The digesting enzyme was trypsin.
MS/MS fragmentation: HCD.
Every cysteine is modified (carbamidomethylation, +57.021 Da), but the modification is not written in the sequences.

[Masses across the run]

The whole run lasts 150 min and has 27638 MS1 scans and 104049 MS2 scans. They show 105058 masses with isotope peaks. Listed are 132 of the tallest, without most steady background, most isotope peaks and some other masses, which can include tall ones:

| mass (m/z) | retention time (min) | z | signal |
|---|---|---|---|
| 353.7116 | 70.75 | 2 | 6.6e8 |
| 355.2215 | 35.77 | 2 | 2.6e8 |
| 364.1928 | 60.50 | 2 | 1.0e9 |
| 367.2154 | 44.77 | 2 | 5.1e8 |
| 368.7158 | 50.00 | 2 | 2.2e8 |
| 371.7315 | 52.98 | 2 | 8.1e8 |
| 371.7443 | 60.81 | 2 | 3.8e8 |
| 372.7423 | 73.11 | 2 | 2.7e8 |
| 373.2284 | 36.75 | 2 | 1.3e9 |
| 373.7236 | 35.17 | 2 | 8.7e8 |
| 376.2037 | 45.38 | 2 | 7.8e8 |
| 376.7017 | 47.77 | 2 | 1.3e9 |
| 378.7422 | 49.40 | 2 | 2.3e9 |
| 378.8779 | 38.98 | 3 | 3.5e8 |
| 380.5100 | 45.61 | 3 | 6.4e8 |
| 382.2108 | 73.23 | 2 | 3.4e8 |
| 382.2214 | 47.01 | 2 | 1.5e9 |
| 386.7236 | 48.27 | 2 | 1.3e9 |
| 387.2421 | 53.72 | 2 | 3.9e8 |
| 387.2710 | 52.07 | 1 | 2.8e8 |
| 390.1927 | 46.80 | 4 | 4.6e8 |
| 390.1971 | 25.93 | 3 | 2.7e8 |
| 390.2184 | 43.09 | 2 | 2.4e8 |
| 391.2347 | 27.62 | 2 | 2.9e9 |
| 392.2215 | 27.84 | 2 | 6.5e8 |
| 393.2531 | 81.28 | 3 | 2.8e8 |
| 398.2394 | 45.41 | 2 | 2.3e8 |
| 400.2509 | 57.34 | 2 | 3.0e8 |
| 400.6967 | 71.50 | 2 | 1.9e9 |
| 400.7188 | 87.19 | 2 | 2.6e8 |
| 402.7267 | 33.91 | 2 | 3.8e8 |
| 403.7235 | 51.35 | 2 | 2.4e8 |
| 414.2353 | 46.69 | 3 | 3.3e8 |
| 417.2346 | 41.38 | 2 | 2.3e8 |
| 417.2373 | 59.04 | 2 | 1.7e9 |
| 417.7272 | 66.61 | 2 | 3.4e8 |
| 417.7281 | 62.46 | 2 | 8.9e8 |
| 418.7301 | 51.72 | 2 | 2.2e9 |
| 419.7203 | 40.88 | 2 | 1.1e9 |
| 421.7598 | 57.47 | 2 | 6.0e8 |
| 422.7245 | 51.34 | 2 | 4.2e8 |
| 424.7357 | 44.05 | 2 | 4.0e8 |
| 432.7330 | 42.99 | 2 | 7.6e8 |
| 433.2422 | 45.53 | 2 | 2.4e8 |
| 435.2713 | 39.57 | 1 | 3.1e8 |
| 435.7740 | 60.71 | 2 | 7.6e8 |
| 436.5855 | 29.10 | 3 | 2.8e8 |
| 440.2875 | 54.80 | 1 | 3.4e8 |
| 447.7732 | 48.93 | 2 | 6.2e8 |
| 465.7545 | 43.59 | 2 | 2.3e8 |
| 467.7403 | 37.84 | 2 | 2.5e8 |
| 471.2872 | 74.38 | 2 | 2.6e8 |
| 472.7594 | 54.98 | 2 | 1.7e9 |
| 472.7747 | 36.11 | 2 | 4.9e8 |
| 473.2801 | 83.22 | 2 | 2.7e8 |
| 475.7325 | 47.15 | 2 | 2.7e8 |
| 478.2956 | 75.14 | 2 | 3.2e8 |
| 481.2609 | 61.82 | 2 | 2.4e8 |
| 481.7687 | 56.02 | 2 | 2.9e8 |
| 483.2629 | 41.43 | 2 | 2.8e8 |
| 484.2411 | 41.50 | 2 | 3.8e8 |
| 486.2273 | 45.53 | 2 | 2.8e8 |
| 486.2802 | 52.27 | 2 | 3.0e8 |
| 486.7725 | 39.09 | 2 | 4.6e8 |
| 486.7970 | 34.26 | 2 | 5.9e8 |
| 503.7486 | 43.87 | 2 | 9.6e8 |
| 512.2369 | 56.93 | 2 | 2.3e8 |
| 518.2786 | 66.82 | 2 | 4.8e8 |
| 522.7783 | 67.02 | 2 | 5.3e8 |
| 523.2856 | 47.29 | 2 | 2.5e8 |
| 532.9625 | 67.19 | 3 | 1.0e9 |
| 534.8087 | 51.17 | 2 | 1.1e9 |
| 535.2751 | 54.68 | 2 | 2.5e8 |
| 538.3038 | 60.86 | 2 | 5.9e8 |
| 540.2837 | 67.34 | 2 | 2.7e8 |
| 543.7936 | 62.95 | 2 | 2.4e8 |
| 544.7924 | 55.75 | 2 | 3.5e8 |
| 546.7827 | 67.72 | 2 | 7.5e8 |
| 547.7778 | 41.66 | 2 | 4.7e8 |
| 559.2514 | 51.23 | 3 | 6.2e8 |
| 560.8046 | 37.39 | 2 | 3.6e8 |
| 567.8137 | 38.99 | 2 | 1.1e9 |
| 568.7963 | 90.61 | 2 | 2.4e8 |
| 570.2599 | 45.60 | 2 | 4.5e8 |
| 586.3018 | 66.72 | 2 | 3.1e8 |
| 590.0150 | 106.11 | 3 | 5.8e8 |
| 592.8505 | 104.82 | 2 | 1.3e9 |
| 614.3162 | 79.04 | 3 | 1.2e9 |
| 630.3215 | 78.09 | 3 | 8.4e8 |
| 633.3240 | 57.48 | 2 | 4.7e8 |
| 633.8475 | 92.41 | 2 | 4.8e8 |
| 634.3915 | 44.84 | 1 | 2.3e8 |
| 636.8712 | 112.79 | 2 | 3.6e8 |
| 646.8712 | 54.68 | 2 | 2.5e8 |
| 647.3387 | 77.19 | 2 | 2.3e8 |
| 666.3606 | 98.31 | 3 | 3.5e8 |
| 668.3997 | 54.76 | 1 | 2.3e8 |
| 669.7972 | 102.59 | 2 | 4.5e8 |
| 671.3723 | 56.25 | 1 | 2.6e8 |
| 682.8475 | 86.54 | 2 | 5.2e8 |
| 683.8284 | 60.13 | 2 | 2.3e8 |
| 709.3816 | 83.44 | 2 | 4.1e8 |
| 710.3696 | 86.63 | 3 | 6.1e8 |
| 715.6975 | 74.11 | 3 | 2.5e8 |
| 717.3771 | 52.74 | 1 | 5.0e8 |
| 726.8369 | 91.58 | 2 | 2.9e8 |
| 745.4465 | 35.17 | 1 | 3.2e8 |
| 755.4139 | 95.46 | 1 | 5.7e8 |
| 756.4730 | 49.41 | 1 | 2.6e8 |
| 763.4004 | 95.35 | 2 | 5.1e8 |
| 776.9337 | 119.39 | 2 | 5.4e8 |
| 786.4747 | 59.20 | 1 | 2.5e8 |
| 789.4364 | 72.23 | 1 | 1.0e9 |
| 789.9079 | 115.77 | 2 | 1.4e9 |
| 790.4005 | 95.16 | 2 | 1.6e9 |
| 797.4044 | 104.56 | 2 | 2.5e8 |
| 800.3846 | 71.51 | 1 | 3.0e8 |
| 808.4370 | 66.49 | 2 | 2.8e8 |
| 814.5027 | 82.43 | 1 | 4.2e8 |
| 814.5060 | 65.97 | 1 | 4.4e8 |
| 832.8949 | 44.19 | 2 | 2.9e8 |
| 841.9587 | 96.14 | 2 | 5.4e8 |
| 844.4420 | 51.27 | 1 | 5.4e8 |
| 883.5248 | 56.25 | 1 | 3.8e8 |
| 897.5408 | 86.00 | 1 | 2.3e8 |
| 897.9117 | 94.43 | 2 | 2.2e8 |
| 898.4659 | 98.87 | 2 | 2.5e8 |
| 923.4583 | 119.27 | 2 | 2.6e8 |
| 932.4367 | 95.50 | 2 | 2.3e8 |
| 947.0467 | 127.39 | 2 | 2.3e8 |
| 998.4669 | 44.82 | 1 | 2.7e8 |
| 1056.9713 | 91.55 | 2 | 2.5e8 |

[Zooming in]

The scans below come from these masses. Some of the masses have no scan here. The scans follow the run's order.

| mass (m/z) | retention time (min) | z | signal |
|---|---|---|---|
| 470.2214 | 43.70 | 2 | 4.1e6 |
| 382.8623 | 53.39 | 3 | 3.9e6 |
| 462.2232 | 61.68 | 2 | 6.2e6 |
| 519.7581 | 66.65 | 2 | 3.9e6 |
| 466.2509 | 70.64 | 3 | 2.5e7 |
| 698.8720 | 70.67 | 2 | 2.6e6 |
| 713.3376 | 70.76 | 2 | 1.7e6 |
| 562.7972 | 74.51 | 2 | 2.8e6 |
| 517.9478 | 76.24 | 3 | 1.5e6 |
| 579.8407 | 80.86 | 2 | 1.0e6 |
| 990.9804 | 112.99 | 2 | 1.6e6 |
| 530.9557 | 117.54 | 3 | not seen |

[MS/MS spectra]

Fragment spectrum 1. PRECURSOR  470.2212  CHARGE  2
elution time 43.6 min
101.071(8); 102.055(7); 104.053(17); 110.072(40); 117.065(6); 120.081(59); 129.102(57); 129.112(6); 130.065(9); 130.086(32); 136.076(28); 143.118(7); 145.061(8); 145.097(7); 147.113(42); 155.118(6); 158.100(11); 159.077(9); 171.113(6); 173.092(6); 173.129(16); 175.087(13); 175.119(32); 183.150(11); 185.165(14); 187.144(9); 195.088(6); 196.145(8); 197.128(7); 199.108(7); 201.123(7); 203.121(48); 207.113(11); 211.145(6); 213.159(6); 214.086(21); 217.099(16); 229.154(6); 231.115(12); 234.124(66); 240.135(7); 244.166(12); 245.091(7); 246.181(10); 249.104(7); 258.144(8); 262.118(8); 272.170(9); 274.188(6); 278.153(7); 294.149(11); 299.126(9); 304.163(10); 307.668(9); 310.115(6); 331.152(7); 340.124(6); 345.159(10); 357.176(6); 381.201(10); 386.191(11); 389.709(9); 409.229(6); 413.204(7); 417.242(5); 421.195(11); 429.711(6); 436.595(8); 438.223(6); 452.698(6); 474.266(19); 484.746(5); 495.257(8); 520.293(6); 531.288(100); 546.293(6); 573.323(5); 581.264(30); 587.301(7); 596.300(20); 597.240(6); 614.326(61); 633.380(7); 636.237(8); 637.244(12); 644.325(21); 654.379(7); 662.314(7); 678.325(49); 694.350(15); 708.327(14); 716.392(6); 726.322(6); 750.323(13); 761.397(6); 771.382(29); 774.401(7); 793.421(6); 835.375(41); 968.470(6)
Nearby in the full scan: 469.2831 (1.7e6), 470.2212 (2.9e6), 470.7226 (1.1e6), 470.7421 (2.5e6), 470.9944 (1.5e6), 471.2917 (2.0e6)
Peak annotations: {"531.288": "y5", "234.124": "a2", "614.326": "y6-64", "120.081": "F immonium", "678.325": "y6", "175.119": "y1", "474.266": "y4", "104.053": "M immonium", "381.201": "y7-64(2+)", "304.163": "y2", "262.118": "b2", "331.152": "y6-17(2+)", "245.091": "b2-17", "102.055": "E immonium", "413.204": "y7(2+)", "357.176": "internal GGIE", "438.223": "precursor-64(2+)", "761.397": "y7-64", "129.112": "R immonium", "417.242": "y3"}
Candidates, best first:
  NFM(ox)GGIER | very high, 99%

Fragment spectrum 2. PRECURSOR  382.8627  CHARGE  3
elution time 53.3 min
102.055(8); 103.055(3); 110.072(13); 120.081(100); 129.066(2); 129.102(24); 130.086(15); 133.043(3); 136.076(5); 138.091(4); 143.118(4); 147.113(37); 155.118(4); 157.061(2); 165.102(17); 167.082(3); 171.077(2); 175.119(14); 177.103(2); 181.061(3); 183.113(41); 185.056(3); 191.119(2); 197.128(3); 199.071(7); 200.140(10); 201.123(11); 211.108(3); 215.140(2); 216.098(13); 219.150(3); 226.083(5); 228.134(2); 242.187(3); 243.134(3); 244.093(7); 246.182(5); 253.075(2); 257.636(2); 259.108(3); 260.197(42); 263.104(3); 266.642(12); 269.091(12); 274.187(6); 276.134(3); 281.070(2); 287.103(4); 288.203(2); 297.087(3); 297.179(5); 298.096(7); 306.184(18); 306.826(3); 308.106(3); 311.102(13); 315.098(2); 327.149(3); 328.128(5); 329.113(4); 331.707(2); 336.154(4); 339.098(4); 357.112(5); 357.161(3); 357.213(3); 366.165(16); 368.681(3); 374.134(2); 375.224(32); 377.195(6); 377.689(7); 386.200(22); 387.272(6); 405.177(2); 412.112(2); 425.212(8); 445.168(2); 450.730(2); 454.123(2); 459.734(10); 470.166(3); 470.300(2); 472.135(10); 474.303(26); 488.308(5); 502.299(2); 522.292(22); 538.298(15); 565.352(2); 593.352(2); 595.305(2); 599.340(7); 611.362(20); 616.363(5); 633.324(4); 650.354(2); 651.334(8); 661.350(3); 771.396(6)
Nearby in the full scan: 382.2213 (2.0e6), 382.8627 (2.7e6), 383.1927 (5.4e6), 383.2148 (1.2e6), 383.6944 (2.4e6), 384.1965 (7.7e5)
Peak annotations: {"120.081": "F immonium", "474.303": "y4", "386.200": "y6(2+)", "611.362": "y5", "306.184": "y5(2+)", "175.119": "y1", "110.072": "H immonium", "201.123": "a2", "459.734": "y7(2+)", "102.055": "a1", "377.689": "y6-17(2+)", "387.272": "y3", "771.396": "y6", "377.195": "y6-18(2+)", "274.187": "y2", "297.179": "y5-18(2+)", "211.108": "b2-18", "306.826": "y7(3+)", "133.043": "C(cam) immonium", "445.168": "internal FCH", "593.352": "y5-18", "450.730": "y7-18(2+)"}
Candidates, best first:
  EVFCHSLVR | very high, 99%

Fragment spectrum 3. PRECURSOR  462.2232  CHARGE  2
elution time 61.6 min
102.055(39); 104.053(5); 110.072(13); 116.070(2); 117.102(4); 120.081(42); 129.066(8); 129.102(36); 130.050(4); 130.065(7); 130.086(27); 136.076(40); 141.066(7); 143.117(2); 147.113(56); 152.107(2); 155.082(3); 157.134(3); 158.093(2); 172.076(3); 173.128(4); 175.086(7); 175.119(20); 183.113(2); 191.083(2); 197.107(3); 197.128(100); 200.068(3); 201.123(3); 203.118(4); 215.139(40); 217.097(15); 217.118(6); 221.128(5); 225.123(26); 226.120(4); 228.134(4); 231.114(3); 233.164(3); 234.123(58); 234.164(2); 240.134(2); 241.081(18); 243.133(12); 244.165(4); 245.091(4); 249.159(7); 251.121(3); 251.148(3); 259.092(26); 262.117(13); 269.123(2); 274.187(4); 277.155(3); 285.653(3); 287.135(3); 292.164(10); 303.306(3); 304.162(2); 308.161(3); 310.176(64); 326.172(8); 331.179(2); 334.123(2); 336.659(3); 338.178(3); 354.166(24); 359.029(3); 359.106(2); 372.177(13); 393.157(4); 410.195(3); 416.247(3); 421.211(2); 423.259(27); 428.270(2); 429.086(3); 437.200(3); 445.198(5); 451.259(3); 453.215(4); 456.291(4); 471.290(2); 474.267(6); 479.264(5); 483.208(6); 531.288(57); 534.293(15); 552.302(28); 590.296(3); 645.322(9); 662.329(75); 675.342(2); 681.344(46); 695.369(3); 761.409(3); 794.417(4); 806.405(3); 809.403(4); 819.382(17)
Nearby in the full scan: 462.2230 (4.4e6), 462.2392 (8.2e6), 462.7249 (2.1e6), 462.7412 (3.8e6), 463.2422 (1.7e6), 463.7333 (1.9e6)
Against scan 1, the neutral mass is about 16.00 Da lighter. The peaks in common include scan 1's b2, y1, y2, y4 and y5. Shifted by that mass: scan 1's y6 to 662.329.
Peak annotations: {"662.329": "y6", "234.123": "a2", "531.288": "y5", "120.081": "F immonium", "102.055": "E immonium", "175.119": "y1", "262.117": "b2", "474.267": "y4", "104.053": "M immonium", "393.157": "b3", "453.215": "precursor-18(2+)", "809.403": "y7", "245.091": "b2-17", "228.134": "internal GGI", "287.135": "y2-17", "158.093": "y1-17", "304.162": "y2"}
Candidates, best first:
  NFMGGIER | very high, 99%

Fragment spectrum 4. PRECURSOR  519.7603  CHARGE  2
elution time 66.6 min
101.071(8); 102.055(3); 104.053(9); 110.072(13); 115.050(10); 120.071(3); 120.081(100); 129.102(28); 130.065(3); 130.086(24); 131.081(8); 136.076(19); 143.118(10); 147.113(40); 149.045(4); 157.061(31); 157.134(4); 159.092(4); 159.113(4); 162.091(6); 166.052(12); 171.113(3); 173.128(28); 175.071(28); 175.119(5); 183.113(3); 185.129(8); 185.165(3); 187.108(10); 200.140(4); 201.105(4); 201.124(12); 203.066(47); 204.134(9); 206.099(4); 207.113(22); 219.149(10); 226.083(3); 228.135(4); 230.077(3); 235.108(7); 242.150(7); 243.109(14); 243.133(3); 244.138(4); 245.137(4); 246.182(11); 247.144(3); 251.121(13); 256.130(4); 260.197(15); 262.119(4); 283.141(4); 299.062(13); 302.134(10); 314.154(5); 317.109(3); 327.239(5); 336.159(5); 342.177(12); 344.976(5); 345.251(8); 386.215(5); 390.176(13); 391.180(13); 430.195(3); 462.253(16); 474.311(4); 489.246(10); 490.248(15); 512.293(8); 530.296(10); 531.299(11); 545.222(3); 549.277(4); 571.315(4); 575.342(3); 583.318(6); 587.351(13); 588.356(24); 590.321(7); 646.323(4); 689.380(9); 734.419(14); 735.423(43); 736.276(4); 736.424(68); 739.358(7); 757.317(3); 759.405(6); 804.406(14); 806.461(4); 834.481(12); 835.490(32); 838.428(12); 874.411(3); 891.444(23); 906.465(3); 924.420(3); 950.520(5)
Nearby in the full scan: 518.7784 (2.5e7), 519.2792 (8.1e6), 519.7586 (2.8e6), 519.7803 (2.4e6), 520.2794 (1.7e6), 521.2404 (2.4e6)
Peak annotations: {"120.081": "F immonium", "147.113": "y1", "129.102": "y1-18", "130.086": "y1-17", "891.444": "y8", "207.113": "a2", "462.253": "y4", "260.197": "y2", "804.406": "y7", "689.380": "y6", "235.108": "b2", "430.195": "internal SDNI", "317.109": "internal SDN", "575.342": "y5"}
Candidates, best first:
  FSDNISDLK | very high, 99%

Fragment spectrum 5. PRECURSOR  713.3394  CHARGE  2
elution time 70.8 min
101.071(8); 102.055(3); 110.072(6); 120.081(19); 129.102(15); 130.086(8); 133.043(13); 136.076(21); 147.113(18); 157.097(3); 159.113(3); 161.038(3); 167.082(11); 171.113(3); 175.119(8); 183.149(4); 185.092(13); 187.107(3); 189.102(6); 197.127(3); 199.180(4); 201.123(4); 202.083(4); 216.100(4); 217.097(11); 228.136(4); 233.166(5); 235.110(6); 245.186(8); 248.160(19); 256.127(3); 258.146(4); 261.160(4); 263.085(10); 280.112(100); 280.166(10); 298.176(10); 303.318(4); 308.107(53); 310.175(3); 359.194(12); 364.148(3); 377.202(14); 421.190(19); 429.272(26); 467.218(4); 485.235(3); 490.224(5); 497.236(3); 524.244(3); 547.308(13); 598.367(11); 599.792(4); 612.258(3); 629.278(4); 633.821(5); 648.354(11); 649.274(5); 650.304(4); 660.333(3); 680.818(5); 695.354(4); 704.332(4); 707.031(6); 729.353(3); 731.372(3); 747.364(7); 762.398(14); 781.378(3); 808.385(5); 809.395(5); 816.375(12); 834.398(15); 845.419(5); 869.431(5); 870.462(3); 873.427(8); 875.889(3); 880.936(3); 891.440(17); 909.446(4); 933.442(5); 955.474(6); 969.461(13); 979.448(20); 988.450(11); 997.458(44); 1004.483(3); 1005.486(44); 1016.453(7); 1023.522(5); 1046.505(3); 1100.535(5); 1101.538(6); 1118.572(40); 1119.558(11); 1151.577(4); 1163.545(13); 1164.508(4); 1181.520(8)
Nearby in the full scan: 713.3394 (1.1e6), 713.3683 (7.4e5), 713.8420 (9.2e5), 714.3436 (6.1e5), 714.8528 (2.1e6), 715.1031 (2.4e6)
Peak annotations: {"280.112": "a2", "308.107": "b2", "1005.486": "y9", "1118.572": "y10", "421.190": "b3", "120.081": "F immonium", "248.160": "y2", "147.113": "y1", "891.440": "y8", "129.102": "y1-18", "377.202": "y3", "762.398": "y7", "547.308": "y5", "133.043": "a1", "359.194": "y3-18", "988.450": "y9-17", "648.354": "y6", "130.086": "y1-17", "873.427": "y8-18", "1101.538": "y10-17", "233.166": "internal FL-28", "216.100": "internal NT", "704.332": "precursor-18(2+)", "228.136": "internal LN", "261.160": "internal FL", "102.055": "E immonium", "171.113": "internal GI"}
Candidates, best first:
  CFLNENTGIETK | very high, 99%

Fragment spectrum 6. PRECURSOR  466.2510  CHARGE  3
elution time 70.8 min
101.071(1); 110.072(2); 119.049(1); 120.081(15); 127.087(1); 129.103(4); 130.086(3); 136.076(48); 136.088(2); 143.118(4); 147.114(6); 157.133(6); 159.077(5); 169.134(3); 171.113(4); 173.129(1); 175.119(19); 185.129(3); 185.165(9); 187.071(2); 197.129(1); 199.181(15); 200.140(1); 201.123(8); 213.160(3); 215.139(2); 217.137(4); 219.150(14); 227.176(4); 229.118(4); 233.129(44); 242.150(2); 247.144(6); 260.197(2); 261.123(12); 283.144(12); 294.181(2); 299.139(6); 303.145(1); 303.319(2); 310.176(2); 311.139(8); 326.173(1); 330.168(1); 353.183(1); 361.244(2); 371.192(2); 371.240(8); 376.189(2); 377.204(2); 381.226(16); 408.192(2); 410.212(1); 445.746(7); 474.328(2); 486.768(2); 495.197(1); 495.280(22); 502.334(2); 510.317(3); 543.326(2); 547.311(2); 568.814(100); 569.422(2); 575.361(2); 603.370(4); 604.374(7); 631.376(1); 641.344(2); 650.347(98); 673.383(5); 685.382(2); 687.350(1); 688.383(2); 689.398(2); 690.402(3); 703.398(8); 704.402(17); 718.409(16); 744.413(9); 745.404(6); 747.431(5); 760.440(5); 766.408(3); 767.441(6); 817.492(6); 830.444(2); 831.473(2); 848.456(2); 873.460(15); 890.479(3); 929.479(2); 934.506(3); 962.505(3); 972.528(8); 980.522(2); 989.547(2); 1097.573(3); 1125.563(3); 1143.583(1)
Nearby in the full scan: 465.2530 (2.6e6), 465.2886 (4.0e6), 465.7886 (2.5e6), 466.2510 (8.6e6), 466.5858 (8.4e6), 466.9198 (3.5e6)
Peak annotations: {"568.814": "y9(2+)", "650.347": "y10(2+)", "136.076": "Y immonium", "233.129": "a2", "495.280": "y8(2+)", "175.119": "y1", "381.226": "y6(2+)", "120.081": "F immonium", "873.460": "y7-17", "219.150": "internal FV-28", "261.123": "b2", "283.144": "internal YF-28", "744.413": "y6-17", "972.528": "y8-17", "201.123": "internal VE-28", "371.240": "y3", "311.139": "internal YF", "445.746": "y7(2+)", "247.144": "internal FV", "673.383": "y5-17", "229.118": "internal VE", "890.479": "y7", "169.134": "internal PV-28", "510.317": "y4-17", "690.402": "y5", "408.192": "b3", "376.189": "internal FVE", "989.547": "y8", "641.344": "y10-18(2+)", "486.768": "y8-17(2+)", "197.129": "internal PV"}
Candidates, best first:
  PYFVEAYRPVR | very high, 99%

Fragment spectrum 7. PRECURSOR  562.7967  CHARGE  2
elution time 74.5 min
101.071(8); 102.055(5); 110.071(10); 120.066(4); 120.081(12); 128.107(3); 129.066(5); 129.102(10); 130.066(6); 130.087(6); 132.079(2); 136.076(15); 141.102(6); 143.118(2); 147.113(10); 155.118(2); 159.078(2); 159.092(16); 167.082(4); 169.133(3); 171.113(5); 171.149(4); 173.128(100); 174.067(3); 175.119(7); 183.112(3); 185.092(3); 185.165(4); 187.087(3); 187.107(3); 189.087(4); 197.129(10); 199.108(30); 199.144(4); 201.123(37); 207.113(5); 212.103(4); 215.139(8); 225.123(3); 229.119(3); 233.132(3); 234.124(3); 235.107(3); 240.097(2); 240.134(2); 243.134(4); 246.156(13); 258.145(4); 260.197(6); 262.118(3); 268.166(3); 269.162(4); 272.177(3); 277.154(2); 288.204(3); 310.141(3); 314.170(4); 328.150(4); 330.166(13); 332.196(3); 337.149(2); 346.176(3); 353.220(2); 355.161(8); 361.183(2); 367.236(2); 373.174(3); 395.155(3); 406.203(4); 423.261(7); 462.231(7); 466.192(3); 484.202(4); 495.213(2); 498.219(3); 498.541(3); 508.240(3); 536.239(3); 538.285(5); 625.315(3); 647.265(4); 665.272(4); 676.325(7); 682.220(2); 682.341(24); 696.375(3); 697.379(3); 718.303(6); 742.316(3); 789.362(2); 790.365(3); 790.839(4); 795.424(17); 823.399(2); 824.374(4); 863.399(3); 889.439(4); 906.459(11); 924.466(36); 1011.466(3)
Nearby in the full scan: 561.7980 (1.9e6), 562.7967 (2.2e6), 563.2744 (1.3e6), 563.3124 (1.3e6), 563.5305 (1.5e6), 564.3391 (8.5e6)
Peak annotations: {"173.128": "a2", "201.123": "b2", "924.466": "y8", "682.341": "y6", "795.424": "y7", "136.076": "Y immonium", "330.166": "b3", "906.459": "y8-18", "147.113": "y1", "129.102": "y1-18", "215.139": "internal EL-28", "423.261": "y3", "260.197": "y2", "130.087": "y1-17", "102.055": "E immonium", "171.113": "internal LG", "538.285": "y4", "243.134": "internal EL", "258.145": "internal LGS", "183.112": "b2-18", "229.119": "internal VE", "625.315": "y5", "225.123": "internal EL-18", "373.174": "internal LGSD", "143.118": "internal LG-28", "277.154": "internal YL", "240.134": "internal LGS-18"}
Candidates, best first:
  TVELGSDYLK | very high, 99%

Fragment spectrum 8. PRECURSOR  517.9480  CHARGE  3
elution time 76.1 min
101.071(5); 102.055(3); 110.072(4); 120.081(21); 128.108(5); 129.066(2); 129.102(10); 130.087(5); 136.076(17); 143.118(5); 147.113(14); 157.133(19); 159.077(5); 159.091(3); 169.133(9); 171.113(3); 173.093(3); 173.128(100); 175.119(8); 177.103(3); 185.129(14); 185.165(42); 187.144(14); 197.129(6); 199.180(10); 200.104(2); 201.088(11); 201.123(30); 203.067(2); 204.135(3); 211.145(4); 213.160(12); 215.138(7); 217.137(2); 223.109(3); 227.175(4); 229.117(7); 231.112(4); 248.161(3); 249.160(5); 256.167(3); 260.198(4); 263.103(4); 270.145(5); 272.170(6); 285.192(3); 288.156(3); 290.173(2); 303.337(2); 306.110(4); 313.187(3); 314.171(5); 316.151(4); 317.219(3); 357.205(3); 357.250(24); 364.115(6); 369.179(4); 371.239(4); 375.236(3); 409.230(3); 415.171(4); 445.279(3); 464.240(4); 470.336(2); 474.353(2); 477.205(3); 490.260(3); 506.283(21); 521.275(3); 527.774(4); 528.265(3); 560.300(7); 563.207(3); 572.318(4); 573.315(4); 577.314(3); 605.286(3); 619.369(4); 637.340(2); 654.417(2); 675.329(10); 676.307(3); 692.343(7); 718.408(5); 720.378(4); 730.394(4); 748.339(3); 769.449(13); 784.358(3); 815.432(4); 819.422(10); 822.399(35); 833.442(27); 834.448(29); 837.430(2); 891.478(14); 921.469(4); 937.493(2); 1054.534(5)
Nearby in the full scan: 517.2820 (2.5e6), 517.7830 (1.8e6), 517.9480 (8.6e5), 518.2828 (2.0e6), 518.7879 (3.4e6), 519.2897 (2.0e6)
Peak annotations: {"834.448": "y7", "506.283": "y4", "157.133": "a2", "136.076": "Y immonium", "891.478": "y8", "185.129": "b2", "175.119": "y1", "272.170": "y2", "101.071": "Q immonium", "1054.534": "y9", "110.072": "H immonium", "730.394": "y6-17", "619.369": "y5", "527.774": "y9(2+)", "256.167": "b3", "102.055": "E immonium", "409.230": "y3"}
Candidates, best first:
  ALAELYGSQLPHPR | very high, 99%

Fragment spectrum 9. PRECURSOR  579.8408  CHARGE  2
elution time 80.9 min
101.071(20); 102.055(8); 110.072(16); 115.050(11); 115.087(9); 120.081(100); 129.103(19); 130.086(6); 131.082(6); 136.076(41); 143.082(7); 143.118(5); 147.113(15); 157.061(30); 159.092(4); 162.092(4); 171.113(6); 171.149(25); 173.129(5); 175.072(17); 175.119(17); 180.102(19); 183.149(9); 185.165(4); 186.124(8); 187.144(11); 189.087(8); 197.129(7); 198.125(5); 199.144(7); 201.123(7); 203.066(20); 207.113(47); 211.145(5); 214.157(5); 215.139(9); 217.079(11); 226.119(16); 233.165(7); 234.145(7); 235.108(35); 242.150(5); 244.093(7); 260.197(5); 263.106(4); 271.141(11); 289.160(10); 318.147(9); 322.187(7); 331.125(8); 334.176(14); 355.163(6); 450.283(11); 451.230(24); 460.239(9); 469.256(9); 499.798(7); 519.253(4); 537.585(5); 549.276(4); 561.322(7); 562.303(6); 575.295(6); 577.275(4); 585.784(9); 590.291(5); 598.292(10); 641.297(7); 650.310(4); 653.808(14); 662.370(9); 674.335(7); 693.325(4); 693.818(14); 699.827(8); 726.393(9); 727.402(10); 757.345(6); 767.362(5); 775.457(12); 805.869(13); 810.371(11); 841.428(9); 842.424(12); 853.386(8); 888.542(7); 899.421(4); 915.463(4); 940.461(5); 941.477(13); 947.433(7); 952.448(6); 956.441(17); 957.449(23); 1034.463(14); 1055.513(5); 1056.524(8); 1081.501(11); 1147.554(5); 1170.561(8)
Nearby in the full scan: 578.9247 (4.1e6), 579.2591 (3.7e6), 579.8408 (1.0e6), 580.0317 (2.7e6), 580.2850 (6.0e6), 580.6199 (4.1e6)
Peak annotations: {"101.071": "Q immonium", "129.103": "y1-18", "147.113": "y1", "775.457": "y7", "271.141": "b3", "115.087": "a2", "662.370": "y6", "561.322": "y5", "143.082": "b2", "888.542": "y8", "234.145": "y2", "499.798": "y9-18(2+)", "130.086": "y1-17"}
Candidates, best first:
  AAQIITDIVSK | high, 90%

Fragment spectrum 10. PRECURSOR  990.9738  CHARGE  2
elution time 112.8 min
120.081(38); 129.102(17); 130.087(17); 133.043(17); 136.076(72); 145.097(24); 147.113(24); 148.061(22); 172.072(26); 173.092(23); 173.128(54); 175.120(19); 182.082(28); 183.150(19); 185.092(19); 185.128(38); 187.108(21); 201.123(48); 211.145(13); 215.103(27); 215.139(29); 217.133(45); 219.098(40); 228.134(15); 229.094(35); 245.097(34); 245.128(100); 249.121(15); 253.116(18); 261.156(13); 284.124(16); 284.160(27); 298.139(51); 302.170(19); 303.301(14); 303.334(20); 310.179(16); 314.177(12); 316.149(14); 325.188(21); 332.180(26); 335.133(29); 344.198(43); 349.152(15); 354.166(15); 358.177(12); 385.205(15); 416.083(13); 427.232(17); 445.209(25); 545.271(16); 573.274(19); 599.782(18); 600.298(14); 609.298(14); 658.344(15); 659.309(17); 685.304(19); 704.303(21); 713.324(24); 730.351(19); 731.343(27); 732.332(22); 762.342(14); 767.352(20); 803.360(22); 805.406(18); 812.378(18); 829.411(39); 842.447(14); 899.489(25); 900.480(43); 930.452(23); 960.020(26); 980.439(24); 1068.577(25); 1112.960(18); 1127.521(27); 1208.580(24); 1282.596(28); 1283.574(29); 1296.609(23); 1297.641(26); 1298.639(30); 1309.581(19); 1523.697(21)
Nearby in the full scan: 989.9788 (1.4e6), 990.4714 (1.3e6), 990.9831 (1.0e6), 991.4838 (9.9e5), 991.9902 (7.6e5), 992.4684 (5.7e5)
Peak annotations: {"136.076": "Y immonium", "219.098": "y2", "829.411": "b8", "335.133": "b3", "332.180": "y3", "172.072": "b2", "713.324": "b7-17", "930.452": "b9", "148.061": "y1", "730.351": "b7", "812.378": "b8-17", "659.309": "b6", "545.271": "b5", "314.177": "y3-18"}
Candidates, best first:
  GNYPINAVTTM(ox)AETAVIAE | high, 90%

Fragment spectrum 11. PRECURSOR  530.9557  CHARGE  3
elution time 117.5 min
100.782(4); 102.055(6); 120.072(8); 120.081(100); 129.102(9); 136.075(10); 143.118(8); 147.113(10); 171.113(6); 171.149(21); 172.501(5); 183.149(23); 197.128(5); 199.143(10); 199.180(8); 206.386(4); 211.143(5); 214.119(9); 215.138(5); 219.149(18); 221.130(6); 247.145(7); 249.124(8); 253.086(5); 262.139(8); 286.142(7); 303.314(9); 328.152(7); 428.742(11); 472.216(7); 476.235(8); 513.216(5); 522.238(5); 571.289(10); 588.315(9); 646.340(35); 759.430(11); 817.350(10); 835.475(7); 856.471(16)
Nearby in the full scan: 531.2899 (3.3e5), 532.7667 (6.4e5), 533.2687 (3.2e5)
Peak annotations: {"120.081": "F immonium", "646.340": "y6", "183.149": "internal PI-28", "219.149": "a2", "856.471": "y8", "759.430": "y7", "428.742": "y8(2+)", "571.289": "b6-17", "147.113": "y1", "129.102": "y1-18", "588.315": "b6", "214.119": "internal VN", "262.139": "y2", "143.118": "internal IG-28", "476.235": "y4", "286.142": "internal GID", "247.145": "b2", "171.113": "internal IG", "211.143": "internal PI"}
Candidates, best first:
  FVNVGAFPIGIDVDK | very high, 99%

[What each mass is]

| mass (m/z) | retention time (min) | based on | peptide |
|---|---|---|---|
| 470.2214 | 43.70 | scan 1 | NFM(ox)GGIER |
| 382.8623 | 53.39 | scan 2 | EVFCHSLVR |
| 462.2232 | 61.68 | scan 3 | NFMGGIER |
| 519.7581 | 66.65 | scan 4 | FSDNISDLK |
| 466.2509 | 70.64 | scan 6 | PYFVEAYRPVR |
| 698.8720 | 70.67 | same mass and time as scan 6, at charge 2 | PYFVEAYRPVR |
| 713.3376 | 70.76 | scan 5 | CFLNENTGIETK |
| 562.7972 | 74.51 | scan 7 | TVELGSDYLK |
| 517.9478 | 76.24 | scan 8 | ALAELYGSQLPHPR |
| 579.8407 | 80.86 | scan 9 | AAQIITDIVSK |
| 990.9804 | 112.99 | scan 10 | GNYPINAVTTM(ox)AETAVIAE |
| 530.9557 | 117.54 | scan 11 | FVNVGAFPIGIDVDK |